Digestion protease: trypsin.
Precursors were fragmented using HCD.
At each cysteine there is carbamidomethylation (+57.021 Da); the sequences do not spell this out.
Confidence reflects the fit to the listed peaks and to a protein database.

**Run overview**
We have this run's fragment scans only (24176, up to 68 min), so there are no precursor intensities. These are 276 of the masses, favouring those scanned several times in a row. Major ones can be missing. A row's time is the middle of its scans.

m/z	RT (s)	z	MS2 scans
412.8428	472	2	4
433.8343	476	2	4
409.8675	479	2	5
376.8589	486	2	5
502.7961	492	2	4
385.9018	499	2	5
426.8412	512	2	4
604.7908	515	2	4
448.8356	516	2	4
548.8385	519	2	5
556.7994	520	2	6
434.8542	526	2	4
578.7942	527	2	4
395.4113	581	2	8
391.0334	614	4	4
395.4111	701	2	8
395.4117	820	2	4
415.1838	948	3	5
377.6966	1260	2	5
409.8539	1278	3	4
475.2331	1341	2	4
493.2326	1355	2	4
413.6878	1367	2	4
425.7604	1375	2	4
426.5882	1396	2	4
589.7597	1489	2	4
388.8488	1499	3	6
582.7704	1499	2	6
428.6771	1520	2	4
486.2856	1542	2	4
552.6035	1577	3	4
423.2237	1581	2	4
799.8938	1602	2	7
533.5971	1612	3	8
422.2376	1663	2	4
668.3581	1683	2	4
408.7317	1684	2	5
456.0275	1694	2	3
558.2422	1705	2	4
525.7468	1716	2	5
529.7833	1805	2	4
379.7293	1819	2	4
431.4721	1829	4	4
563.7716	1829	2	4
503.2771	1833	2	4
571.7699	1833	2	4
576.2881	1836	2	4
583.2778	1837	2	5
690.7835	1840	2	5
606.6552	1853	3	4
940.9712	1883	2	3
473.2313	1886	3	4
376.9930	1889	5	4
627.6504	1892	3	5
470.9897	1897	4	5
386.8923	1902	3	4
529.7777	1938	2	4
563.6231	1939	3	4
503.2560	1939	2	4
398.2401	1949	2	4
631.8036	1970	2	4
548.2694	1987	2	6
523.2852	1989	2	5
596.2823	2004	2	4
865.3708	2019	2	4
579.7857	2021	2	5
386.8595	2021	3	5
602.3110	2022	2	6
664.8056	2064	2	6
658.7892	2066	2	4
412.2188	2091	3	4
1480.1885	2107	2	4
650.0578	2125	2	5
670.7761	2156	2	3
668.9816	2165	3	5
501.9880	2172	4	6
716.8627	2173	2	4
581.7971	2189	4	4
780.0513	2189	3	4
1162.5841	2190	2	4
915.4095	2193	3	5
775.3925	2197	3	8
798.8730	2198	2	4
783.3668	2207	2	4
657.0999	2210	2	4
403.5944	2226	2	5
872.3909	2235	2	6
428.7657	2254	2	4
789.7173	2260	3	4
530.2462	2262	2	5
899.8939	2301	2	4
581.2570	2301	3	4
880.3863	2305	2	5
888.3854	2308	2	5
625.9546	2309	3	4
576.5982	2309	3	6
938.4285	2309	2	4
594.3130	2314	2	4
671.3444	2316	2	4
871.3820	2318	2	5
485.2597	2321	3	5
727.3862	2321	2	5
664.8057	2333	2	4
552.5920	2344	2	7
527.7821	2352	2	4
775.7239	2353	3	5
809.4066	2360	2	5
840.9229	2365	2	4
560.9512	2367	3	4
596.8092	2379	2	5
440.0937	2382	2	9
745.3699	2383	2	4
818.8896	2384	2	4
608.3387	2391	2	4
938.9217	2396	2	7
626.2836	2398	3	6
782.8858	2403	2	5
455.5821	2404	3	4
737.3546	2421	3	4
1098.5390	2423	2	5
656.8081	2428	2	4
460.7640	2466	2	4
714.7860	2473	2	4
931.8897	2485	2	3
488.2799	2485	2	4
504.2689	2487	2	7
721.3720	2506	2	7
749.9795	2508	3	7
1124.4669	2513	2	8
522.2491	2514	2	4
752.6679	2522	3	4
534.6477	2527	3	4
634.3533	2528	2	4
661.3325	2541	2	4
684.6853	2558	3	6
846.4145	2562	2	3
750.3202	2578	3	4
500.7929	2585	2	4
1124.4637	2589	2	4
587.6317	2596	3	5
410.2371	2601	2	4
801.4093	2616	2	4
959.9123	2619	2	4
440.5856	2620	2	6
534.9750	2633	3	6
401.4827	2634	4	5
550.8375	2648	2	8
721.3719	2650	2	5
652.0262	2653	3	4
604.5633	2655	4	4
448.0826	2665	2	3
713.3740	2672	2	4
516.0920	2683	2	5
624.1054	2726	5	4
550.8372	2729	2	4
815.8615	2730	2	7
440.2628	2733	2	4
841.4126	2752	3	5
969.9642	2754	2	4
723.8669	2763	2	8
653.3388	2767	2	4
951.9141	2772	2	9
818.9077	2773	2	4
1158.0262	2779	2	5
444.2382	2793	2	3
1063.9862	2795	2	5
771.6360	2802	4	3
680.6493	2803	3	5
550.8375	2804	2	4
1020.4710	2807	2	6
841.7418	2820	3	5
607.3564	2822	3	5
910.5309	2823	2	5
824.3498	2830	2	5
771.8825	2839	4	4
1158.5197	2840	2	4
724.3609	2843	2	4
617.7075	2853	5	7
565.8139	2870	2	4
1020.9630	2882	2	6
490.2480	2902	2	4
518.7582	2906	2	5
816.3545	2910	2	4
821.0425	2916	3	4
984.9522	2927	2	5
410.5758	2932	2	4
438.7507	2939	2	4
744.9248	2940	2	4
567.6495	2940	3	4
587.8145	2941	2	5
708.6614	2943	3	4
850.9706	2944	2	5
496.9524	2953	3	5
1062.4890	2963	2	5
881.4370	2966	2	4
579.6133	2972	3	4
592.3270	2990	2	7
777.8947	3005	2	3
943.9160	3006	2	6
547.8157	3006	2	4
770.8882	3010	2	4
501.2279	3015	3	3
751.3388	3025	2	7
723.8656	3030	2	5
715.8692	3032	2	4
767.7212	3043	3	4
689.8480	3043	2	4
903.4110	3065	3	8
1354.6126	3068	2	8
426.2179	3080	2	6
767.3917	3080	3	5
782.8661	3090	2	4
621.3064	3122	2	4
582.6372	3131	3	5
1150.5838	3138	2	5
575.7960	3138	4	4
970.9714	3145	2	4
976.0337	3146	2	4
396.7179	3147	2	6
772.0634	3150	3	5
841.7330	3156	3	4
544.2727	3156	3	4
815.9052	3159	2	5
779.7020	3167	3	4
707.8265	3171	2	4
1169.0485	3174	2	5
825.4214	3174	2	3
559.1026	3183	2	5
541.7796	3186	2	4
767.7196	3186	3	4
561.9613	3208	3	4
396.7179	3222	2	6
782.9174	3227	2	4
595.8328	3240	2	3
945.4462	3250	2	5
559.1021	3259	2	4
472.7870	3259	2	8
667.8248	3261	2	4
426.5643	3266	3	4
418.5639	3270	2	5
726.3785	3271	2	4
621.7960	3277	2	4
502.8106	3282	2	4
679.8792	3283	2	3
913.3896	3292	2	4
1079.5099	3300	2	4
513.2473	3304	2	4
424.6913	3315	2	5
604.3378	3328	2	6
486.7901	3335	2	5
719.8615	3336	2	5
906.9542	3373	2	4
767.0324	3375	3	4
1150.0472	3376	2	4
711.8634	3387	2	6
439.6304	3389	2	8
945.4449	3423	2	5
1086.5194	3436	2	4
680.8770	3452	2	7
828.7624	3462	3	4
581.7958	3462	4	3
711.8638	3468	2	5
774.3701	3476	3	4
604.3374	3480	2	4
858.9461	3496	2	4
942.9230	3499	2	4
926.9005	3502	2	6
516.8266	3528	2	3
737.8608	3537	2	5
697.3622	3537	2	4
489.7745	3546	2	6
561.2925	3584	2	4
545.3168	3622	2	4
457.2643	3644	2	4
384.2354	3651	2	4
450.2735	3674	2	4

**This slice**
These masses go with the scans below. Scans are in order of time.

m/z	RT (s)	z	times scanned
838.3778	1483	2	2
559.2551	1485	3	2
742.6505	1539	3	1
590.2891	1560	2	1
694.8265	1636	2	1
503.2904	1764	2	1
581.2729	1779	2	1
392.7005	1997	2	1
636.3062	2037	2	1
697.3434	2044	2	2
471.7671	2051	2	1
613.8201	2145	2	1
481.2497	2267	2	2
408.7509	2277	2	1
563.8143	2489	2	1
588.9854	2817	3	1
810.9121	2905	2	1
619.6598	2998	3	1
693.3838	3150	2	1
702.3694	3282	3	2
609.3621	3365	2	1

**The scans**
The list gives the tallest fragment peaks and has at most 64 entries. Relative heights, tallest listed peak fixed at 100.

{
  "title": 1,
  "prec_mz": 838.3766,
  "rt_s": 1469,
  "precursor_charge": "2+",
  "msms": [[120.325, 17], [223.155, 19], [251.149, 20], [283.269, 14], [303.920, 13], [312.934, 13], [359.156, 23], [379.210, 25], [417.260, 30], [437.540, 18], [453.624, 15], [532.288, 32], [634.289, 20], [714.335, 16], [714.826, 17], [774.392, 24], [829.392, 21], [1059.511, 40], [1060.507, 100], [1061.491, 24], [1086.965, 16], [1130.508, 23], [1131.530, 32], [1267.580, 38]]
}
Peak annotations: y3+ at 417.260, y4+ at 532.288, y10+ at 1060.507, y11+ at 1131.530, b3+ at 359.156, y14-H2O++ at 714.335, y14-NH3++ at 714.826
Putative peptide: TEQADAPATSGDN(deam)NRK [65%]; TEQADAPATSGDNNR(cit)K [10%]
Too few site-determining ions to place the modification firmly.

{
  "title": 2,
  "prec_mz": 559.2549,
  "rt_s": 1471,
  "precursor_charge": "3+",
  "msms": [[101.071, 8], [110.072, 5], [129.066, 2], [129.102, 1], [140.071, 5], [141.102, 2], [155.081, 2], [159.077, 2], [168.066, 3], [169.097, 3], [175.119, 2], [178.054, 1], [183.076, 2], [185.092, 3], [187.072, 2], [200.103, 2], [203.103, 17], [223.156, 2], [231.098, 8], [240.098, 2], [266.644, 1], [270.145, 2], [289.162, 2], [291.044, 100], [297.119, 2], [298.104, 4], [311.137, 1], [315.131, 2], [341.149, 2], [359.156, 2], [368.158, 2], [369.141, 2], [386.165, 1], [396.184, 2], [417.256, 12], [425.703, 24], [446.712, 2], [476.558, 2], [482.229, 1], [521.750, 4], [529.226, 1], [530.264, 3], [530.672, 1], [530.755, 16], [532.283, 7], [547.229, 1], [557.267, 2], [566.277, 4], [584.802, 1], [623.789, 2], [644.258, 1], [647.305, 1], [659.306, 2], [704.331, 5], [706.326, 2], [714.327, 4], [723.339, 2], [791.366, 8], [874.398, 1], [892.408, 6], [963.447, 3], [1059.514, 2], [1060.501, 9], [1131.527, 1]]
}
Peak annotations: y3+ at 417.256, y4+ at 532.283, y4++ at 266.644, y5+ at 647.305, y6+ at 704.331, y7+ at 791.366, y7++ at 396.184, y8+ at 892.408, y8++ at 446.712, y9+ at 963.447, y9++ at 482.229, y10+ at 1060.501, y10++ at 530.755, y11+ at 1131.527, y11++ at 566.277, y12++ at 623.789, y13++ at 659.306, y14++ at 723.339, b2+ at 231.098, b3+ at 359.156, y1-H2O+ at 129.102, y8-H2O+ at 874.398, y10-H2O++ at 521.750, y11-H2O++ at 557.267, y14-H2O++ at 714.327, b3-H2O+ at 341.149, a2+ at 203.103, PAT internal at 270.145, QAD internal at 315.131, QADA internal at 386.165, PATSGD internal at 529.226, imm. Q at 101.071
Putative peptide: TEQADAPATSGDN(deam)NRK [95%]

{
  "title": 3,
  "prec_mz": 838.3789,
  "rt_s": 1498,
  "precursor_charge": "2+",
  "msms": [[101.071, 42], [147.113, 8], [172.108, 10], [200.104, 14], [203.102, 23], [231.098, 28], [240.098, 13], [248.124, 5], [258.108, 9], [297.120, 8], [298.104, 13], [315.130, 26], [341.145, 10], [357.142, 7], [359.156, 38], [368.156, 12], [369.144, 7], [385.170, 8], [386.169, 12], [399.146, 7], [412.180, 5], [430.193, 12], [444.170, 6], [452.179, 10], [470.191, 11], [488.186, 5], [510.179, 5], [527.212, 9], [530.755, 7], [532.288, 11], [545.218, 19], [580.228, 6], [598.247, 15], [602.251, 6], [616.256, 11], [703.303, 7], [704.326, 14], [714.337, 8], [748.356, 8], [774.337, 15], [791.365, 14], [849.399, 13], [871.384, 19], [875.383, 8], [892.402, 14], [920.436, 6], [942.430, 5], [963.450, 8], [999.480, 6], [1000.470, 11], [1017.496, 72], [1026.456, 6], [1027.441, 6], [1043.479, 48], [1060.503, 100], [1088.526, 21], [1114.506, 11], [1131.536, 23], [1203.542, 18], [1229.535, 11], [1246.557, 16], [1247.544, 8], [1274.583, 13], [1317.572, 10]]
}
Peak annotations: y1+ at 147.113, y4+ at 532.288, y6+ at 704.326, y7+ at 791.365, y9+ at 963.450, y10+ at 1060.503, y10++ at 530.755, y11+ at 1131.536, y12+ at 1246.557, b2+ at 231.098, b3+ at 359.156, b4+ at 430.193, b5+ at 545.218, b6+ at 616.256, y7-NH3+ at 774.337, y8-NH3+ at 875.383, y10-NH3+ at 1043.479, y11-NH3+ at 1114.506, y12-NH3+ at 1229.535, b3-H2O+ at 341.145, b4-H2O+ at 412.180, b5-H2O+ at 527.212, b6-H2O+ at 598.247, a2+ at 203.102, QA-CO internal at 172.108, QA internal at 200.104, EQ-H2O internal at 240.098, EQ internal at 258.108, QAD internal at 315.130, QADA internal at 386.169, EQAD internal at 444.170, imm. Q at 101.071
Putative peptide: TEQADAPATSGDN(deam)NRK [35%]; TEQADAPATSGDNN(deam)RK [35%]; TEQADAPATSGDNNR(cit)K [30%]
Too few site-determining ions to place the modification firmly.

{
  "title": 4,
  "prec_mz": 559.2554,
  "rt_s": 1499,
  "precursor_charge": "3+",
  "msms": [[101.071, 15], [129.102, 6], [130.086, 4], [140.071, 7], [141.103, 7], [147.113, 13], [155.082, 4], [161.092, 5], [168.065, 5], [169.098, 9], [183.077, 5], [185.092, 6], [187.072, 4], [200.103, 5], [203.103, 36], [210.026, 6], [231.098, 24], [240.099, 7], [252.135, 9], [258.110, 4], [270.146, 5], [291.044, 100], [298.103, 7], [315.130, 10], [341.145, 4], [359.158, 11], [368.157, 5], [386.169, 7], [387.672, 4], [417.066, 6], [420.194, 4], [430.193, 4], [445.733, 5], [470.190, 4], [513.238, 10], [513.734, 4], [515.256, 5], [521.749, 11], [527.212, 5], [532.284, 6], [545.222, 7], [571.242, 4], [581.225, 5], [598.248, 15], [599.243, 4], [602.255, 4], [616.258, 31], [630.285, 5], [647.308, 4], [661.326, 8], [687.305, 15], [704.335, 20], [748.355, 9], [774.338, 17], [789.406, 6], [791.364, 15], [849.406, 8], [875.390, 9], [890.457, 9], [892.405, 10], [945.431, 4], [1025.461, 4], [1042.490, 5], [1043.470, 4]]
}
Same precursor as scan 2 and at about the same time. A modification may sit on another residue here, which would move the fragments between the two sites. Shared peaks include that scan's b2+, b3+, y4+, y5+, y6+, y7+ and y8+.
Peak annotations: y1+ at 147.113, y4+ at 532.284, y5+ at 647.308, y6+ at 704.335, y7+ at 791.364, y8+ at 892.405, b2+ at 231.098, b3+ at 359.158, b4+ at 430.193, b5+ at 545.222, b6+ at 616.258, y1-H2O+ at 129.102, y1-NH3+ at 130.086, y4-NH3+ at 515.256, y5-NH3+ at 630.285, y6-NH3+ at 687.305, y7-NH3+ at 774.338, y7-NH3++ at 387.672, y8-NH3+ at 875.390, y9-H2O+ at 945.431, y10-H2O+ at 1042.490, y10-NH3+ at 1043.470, y10-H2O++ at 521.749, b3-H2O+ at 341.145, b5-H2O+ at 527.212, b6-H2O+ at 598.248, a2+ at 203.103, AP-CO internal at 141.103, AP internal at 169.098, AD internal at 187.072, QA internal at 200.103, EQ-H2O internal at 240.099, PAT-H2O internal at 252.135, EQ internal at 258.110, PAT internal at 270.146, QAD internal at 315.130, QADA internal at 386.169, imm. Q at 101.071
Putative peptide: TEQADAPATSGDNNR(cit)K [90%]

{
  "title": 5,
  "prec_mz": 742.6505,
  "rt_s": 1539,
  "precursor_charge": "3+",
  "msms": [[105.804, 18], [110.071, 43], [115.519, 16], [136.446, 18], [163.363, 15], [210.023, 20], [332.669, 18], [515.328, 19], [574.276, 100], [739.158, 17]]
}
Peak annotations: y5+ at 574.276, b6++ at 332.669, imm. H at 110.071
Putative peptide: RAHQGNAYEEDDEHPGMNR [60%]

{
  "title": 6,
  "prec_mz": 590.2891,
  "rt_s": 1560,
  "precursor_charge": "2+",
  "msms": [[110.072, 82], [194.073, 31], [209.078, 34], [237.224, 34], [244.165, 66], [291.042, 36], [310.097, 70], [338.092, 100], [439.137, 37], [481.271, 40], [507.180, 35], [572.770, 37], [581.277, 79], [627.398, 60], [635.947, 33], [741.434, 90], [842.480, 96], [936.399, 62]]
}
Peak annotations: none
Putative peptide: unknown

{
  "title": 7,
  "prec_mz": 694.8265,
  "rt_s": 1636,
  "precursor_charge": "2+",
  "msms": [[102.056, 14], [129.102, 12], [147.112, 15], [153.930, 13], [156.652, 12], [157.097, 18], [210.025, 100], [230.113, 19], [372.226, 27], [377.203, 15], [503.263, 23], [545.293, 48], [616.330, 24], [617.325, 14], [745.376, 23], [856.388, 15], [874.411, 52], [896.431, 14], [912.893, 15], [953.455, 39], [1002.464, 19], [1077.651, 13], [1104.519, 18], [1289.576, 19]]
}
Peak annotations: y1+ at 147.112, y3+ at 377.203, y5+ at 545.293, y6+ at 616.330, y7+ at 745.376, y8+ at 874.411, y9+ at 1002.464, y12+ at 1289.576, b2+ at 157.097, y8-H2O+ at 856.388, a2+ at 129.102, TQ internal at 230.113, imm. E at 102.056
Putative peptide: VGETQEEAPATEK [90%]

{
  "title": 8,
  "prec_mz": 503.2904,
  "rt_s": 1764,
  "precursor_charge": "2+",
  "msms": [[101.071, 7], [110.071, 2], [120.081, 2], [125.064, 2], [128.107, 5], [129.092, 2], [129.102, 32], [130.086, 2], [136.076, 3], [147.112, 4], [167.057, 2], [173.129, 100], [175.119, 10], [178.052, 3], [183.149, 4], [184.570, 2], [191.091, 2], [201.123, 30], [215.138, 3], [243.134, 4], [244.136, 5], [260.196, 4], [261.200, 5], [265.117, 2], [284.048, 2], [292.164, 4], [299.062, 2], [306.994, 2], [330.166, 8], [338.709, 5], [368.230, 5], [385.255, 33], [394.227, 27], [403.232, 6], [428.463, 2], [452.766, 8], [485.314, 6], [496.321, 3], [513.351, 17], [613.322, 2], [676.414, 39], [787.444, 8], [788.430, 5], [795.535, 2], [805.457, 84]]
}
Peak annotations: y1+ at 175.119, y3+ at 385.255, y4+ at 513.351, y5+ at 676.414, y5++ at 338.709, y6+ at 805.457, y6++ at 403.232, y7++ at 452.766, b2+ at 201.123, b3+ at 330.166, y3-NH3+ at 368.230, y4-NH3+ at 496.321, y6-H2O+ at 787.444, y6-NH3+ at 788.430, y6-H2O++ at 394.227, a2+ at 173.129, YK internal at 292.164, imm. Y at 136.076
Putative peptide: TVEYKPIR [99%]

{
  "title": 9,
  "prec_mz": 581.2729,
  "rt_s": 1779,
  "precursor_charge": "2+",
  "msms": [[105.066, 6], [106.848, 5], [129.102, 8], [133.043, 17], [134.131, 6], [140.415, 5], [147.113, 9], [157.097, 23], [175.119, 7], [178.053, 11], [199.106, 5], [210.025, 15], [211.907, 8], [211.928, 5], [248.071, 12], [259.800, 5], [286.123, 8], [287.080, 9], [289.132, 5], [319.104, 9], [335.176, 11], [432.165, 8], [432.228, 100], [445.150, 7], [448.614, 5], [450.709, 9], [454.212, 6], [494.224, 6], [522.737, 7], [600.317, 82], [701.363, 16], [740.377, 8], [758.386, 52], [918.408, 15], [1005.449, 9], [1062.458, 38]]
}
Peak annotations: y1+ at 147.113, y3+ at 335.176, y4+ at 432.228, y6+ at 600.317, y7+ at 701.363, y8+ at 758.386, y9+ at 918.408, y10+ at 1005.449, b2+ at 157.097, y8-H2O+ at 740.377, y9-H2O++ at 450.709, y10-H2O++ at 494.224, y11-H2O++ at 522.737, a2+ at 129.102, TP internal at 199.106, SC internal at 248.071, PGM internal at 286.123, PAPGM internal at 454.212, imm. C(cam) at 133.043
Putative peptide: VGSCGTPAPGMK [99%]

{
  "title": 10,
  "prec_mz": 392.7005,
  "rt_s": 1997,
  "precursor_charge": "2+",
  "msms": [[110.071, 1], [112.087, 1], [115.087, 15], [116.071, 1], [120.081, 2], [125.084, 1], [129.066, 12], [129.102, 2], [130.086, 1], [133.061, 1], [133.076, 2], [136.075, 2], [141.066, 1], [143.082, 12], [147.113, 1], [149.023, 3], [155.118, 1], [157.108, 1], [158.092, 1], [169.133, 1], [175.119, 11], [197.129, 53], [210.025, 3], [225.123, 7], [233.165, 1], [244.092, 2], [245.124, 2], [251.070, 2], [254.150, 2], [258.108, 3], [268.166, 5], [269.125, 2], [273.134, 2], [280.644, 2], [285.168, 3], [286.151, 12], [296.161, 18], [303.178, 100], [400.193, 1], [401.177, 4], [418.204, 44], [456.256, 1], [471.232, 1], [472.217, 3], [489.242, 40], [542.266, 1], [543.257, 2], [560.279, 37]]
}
Peak annotations: y1+ at 175.119, y2+ at 303.178, y3+ at 418.204, y4+ at 489.242, y4++ at 245.124, y5+ at 560.279, y5++ at 280.644, b2+ at 225.123, b3+ at 296.161, y1-H2O+ at 157.108, y1-NH3+ at 158.092, y2-H2O+ at 285.168, y2-NH3+ at 286.151, y3-H2O+ at 400.193, y3-NH3+ at 401.177, y4-H2O+ at 471.232, y4-NH3+ at 472.217, y5-H2O+ at 542.266, y5-NH3+ at 543.257, a2+ at 197.129, a3+ at 268.166, AA-CO internal at 115.087, AA internal at 143.082, DQ internal at 244.092, AAD internal at 258.108, imm. R-NH3 at 112.087
Putative peptide: (pyro)-QIAADQR [99%]

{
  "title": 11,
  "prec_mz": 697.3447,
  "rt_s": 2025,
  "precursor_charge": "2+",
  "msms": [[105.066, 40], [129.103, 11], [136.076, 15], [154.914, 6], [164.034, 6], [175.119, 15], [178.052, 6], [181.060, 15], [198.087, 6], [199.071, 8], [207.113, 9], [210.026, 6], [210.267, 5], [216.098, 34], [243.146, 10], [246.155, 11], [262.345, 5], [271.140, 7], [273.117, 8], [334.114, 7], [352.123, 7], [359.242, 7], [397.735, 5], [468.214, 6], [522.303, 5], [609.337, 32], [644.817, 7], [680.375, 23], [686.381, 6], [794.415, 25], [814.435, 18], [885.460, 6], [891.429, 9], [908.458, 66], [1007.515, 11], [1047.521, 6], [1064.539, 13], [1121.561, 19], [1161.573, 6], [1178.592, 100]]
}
Peak annotations: y1+ at 175.119, y2+ at 246.155, y3+ at 359.242, y4+ at 522.303, y5+ at 609.337, y6+ at 680.375, y7+ at 794.415, y8+ at 908.458, y9+ at 1007.515, y10+ at 1064.539, y11+ at 1121.561, y12+ at 1178.592, b2+ at 216.098, b3+ at 273.117, y8-NH3+ at 891.429, y10-NH3+ at 1047.521, y12-NH3+ at 1161.573, y13-H2O++ at 644.817, b2-H2O+ at 198.087, b2-NH3+ at 199.071, b6-H2O+ at 468.214, GVN internal at 271.140, imm. Y at 136.076
Putative peptide: SQGGGVNNASYLAR [99%]

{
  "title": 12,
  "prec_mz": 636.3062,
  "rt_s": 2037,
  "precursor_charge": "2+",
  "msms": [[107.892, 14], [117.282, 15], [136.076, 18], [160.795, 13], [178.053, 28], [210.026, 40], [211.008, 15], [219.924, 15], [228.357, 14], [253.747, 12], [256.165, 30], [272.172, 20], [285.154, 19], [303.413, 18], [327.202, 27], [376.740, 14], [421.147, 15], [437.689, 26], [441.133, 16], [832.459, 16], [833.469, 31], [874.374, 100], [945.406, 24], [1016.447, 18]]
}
Peak annotations: y2+ at 272.172, y7+ at 874.374, y7++ at 437.689, y8+ at 945.406, y9+ at 1016.447, b3+ at 256.165, b4+ at 327.202
Putative peptide: AALAAPCTDEPR [90%]

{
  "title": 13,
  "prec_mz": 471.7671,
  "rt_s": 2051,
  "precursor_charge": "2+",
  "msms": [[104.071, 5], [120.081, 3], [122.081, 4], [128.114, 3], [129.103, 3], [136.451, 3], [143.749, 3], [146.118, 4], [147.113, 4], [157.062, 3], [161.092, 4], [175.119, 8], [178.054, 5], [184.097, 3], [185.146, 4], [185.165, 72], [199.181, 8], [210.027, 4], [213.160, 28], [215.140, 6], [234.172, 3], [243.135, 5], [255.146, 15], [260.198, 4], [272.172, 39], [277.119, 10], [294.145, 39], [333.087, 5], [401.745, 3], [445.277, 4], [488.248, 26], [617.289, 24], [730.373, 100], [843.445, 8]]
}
Peak annotations: y1+ at 175.119, y2+ at 272.172, y4+ at 488.248, y5+ at 617.289, y6+ at 730.373, b2+ at 213.160, y2-NH3+ at 255.146, a2+ at 185.165, LE-CO internal at 215.140, LE internal at 243.135
Putative peptide: VILESEPR [99%]

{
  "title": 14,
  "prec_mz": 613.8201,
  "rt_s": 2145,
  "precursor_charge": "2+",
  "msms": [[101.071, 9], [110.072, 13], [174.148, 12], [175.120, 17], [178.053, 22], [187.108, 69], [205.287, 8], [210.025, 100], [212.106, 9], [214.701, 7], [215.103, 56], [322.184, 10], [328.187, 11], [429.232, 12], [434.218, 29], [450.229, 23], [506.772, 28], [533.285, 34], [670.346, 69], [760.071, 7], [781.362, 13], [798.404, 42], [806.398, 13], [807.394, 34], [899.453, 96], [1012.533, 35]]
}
Peak annotations: y1+ at 175.120, y3+ at 434.218, y4+ at 533.285, y5+ at 670.346, y6+ at 798.404, y7+ at 899.453, y7++ at 450.229, y8+ at 1012.533, y8++ at 506.772, b2+ at 215.103, b3+ at 328.187, b4+ at 429.232, a2+ at 187.108, imm. Q at 101.071, imm. H at 110.072
Putative peptide: DVITQHVCVR [99%]

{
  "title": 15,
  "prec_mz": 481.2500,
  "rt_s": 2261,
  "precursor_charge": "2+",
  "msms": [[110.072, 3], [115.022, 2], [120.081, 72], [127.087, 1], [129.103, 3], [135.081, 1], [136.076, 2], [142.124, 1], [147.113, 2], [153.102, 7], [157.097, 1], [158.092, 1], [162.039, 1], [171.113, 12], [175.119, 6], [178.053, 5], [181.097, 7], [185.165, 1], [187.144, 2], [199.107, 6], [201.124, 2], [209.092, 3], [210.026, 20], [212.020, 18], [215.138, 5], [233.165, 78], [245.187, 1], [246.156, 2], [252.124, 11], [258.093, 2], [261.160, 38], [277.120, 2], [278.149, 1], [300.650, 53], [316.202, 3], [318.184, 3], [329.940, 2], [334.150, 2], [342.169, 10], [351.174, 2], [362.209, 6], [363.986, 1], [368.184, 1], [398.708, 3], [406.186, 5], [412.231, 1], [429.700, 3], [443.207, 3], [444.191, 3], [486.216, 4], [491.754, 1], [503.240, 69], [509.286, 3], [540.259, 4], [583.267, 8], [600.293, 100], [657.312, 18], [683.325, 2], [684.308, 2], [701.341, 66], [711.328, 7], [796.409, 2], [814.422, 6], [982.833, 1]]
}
Peak annotations: y1+ at 175.119, y2+ at 246.156, y3+ at 406.186, y4+ at 503.240, y4++ at 252.124, y5+ at 600.293, y5++ at 300.650, y6+ at 701.341, y6++ at 351.174, y7+ at 814.422, b2+ at 261.160, b3+ at 362.209, y1-NH3+ at 158.092, y4-NH3+ at 486.216, y5-NH3+ at 583.267, y6-H2O+ at 683.325, y6-NH3+ at 684.308, y6-H2O++ at 342.169, y7-H2O+ at 796.409, y7-H2O++ at 398.708, a2+ at 233.165, TP-CO internal at 171.113, TP-H2O internal at 181.097, LT-CO internal at 187.144, TP internal at 199.107, LT internal at 215.138, PC internal at 258.093, imm. F at 120.081
Putative peptide: FLTPPCAR [99%]

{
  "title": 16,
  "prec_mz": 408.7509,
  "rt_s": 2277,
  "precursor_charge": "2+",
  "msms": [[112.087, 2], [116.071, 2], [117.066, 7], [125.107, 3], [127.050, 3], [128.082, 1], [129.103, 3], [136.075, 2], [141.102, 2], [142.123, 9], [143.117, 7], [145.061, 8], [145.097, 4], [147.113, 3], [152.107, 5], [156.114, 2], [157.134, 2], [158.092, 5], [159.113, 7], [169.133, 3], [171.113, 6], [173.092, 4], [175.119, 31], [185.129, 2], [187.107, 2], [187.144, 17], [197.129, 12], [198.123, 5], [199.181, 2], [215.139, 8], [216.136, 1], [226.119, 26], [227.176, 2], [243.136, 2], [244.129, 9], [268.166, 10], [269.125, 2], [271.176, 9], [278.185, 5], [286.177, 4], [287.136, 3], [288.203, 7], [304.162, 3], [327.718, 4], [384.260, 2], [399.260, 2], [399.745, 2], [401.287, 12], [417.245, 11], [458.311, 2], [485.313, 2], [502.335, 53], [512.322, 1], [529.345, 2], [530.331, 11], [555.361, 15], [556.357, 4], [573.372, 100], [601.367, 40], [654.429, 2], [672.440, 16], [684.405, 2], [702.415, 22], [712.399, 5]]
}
Peak annotations: y1+ at 175.119, y2+ at 288.203, y3+ at 401.287, y4+ at 502.335, y5+ at 573.372, y6+ at 672.440, b2+ at 145.061, b3+ at 244.129, y1-NH3+ at 158.092, y2-NH3+ at 271.176, y3-NH3+ at 384.260, y4-NH3+ at 485.313, y5-H2O+ at 555.361, y5-H2O++ at 278.185, y6-H2O+ at 654.429, y6-H2O++ at 327.718, b2-H2O+ at 127.050, b3-H2O+ at 226.119, a2+ at 117.066, a3+ at 216.136, prec-H2O++ at 399.745, VA-CO internal at 143.117, AT-CO internal at 145.097, SV-CO internal at 159.113, VA internal at 171.113, AT internal at 173.092, SV internal at 187.107, TI-CO internal at 187.144, TI-H2O internal at 197.129, IL-CO internal at 199.181, TI internal at 215.139, IL internal at 227.176, ATI-H2O internal at 268.166, ATI internal at 286.177, ATIL internal at 399.260, imm. R-NH3 at 112.087
Putative peptide: GSVATILR [99%]

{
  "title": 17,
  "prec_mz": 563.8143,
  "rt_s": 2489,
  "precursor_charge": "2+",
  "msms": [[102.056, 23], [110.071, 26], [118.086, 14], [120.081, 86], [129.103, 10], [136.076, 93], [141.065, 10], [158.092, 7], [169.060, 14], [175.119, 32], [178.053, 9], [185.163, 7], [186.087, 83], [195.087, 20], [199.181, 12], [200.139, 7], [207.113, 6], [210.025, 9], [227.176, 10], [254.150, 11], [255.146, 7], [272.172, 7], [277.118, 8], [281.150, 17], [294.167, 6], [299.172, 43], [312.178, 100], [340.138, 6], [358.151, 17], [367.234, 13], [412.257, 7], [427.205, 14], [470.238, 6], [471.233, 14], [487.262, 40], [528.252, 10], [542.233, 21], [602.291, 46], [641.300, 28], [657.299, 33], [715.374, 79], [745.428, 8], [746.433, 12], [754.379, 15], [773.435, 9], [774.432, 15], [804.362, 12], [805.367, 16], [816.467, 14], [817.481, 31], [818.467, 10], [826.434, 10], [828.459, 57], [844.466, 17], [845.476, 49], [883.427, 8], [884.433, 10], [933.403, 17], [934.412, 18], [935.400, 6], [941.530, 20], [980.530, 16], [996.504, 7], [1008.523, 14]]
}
Peak annotations: y1+ at 175.119, y2+ at 272.172, y4+ at 487.262, y5+ at 602.291, y6+ at 715.374, y7+ at 828.459, b2+ at 186.087, b3+ at 299.172, b4+ at 412.257, y2-NH3+ at 255.146, y4-NH3+ at 470.238, b2-NH3+ at 169.060, a2+ at 158.092
Putative peptide: ANLLLDQSPR [99%]

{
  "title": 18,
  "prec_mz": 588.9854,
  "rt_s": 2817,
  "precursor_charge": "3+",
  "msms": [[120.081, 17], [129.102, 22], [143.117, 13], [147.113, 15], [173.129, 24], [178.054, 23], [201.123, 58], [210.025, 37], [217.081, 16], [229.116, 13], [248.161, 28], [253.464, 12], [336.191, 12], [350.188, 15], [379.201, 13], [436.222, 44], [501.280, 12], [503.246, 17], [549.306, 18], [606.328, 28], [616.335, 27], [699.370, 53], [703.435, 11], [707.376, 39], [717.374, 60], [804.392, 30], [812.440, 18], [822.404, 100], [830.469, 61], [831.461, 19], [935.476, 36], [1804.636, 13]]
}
Peak annotations: y1+ at 147.113, y2+ at 248.161, y3+ at 379.201, y4+ at 436.222, y5+ at 549.306, y6+ at 606.328, y7+ at 707.376, y8+ at 822.404, b5+ at 503.246, b6+ at 616.335, b7+ at 717.374, b8+ at 830.469, y1-H2O+ at 129.102, y8-H2O+ at 804.392, b7-H2O+ at 699.370, b7-H2O++ at 350.188, SE internal at 217.081
Putative peptide: KSEGTLTIIDTGIGMTK [99%]

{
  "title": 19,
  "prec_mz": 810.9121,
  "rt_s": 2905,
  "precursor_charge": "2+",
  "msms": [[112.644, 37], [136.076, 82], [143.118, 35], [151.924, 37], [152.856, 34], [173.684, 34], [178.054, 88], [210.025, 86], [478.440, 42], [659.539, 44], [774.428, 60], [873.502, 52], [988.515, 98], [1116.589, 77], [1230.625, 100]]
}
Peak annotations: y6+ at 774.428, y7+ at 873.502, y8+ at 988.515, y9+ at 1116.589, y10+ at 1230.625, a2+ at 143.118, imm. Y at 136.076
Putative peptide: GIGYNQDVCNVILR [90%]

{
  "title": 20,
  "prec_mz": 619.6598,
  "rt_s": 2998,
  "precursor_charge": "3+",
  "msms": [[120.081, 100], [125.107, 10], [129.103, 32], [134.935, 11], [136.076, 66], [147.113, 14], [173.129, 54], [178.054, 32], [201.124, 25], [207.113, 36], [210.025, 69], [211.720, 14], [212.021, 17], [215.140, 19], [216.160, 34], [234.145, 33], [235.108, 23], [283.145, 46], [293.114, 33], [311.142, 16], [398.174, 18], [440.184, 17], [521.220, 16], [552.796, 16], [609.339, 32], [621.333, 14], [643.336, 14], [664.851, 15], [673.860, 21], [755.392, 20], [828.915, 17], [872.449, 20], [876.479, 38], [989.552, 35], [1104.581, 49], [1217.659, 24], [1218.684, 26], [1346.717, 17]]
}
Peak annotations: y1+ at 147.113, y2+ at 234.145, y8+ at 876.479, y9+ at 989.552, y10+ at 1104.581, y10++ at 552.796, y11+ at 1217.659, y11++ at 609.339, y12+ at 1346.717, y12++ at 673.860, y13++ at 755.392, y14++ at 828.915, y15++ at 872.449, b2+ at 201.124, y1-H2O+ at 129.103, y12-H2O++ at 664.851, a2+ at 173.129, SF-CO internal at 207.113, SF internal at 235.108, YE internal at 293.114, FYE internal at 440.184, YELD internal at 521.220, imm. F at 120.081, imm. Y at 136.076
Putative peptide: ISFYELDLSDKQALSK [99%]

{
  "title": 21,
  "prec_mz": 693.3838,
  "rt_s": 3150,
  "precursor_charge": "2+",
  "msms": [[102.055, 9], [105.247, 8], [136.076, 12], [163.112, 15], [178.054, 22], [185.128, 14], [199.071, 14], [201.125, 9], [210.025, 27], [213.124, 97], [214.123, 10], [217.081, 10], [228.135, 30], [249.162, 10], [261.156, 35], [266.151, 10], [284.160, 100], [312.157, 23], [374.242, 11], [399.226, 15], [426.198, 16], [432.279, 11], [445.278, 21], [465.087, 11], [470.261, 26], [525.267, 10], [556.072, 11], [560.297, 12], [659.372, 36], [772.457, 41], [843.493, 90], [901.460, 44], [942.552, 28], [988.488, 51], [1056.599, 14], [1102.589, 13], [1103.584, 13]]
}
Peak annotations: y2+ at 261.156, y3+ at 374.242, y4+ at 445.278, y5+ at 560.297, y6+ at 659.372, y7+ at 772.457, y8+ at 843.493, y9+ at 942.552, y10+ at 1056.599, b2+ at 217.081, b2-H2O+ at 199.071, b3-H2O+ at 312.157, b4-H2O+ at 426.198, b5-H2O+ at 525.267, a1+ at 102.055, AIVD internal at 399.226
Putative peptide: ESLNVAIVDAINK [99%]

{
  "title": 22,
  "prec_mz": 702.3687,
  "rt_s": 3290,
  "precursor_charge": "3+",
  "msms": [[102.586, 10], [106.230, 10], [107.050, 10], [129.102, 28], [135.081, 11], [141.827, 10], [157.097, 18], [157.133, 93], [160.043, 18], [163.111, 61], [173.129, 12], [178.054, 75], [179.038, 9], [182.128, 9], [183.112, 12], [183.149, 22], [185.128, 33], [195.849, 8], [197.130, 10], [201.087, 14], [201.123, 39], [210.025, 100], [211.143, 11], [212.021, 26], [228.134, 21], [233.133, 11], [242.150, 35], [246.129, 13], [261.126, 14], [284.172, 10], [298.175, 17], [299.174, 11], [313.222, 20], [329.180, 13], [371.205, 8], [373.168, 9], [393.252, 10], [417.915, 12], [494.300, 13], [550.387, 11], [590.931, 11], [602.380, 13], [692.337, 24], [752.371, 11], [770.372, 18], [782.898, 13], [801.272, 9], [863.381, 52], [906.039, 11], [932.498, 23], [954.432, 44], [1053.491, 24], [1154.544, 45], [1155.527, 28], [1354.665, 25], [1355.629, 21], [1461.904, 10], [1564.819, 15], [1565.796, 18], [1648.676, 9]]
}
Peak annotations: y2+ at 284.172, y3+ at 371.205, y6+ at 692.337, y8+ at 954.432, y10+ at 1154.544, y12+ at 1354.665, y14++ at 782.898, b2+ at 185.128, b3+ at 242.150, y1-H2O+ at 129.102, a2+ at 157.133, GVA internal at 228.134, PLS internal at 298.175
Putative peptide: AIGVAEPLSITVFDYGTSHK [99%]

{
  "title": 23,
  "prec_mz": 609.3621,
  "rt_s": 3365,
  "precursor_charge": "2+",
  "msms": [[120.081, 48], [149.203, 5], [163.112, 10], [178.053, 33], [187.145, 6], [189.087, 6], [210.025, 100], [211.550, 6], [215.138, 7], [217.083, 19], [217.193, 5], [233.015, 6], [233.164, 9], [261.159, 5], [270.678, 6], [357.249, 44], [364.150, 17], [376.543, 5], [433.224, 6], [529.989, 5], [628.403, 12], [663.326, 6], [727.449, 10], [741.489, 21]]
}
Peak annotations: y3+ at 357.249, y6+ at 628.403, y7+ at 741.489, b2+ at 217.083, b3+ at 364.150, a2+ at 189.087, LT-CO internal at 187.145, LT internal at 215.138, FI-CO internal at 233.164, FI internal at 261.159, imm. F at 120.081
Putative peptide: TDFILTAVPLK [99%]

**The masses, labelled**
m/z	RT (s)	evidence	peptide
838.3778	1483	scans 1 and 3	TEQADAPATSGDN(deam)NRK (uncertain)
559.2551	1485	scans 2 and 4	TEQADAPATSGDN(deam)NRK
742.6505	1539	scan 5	RAHQGNAYEEDDEHPGMNR (uncertain)
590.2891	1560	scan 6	unknown
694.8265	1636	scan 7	VGETQEEAPATEK
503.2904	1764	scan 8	TVEYKPIR
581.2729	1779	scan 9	VGSCGTPAPGMK
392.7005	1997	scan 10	(pyro)-QIAADQR
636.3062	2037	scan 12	AALAAPCTDEPR
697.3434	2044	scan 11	SQGGGVNNASYLAR
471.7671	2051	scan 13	VILESEPR
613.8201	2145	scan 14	DVITQHVCVR
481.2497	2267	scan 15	FLTPPCAR
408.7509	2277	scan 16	GSVATILR
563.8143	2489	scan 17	ANLLLDQSPR
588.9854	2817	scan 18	KSEGTLTIIDTGIGMTK
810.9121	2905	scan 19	GIGYNQDVCNVILR
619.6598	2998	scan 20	ISFYELDLSDKQALSK
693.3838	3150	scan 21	ESLNVAIVDAINK
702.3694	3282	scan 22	AIGVAEPLSITVFDYGTSHK
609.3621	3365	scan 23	TDFILTAVPLK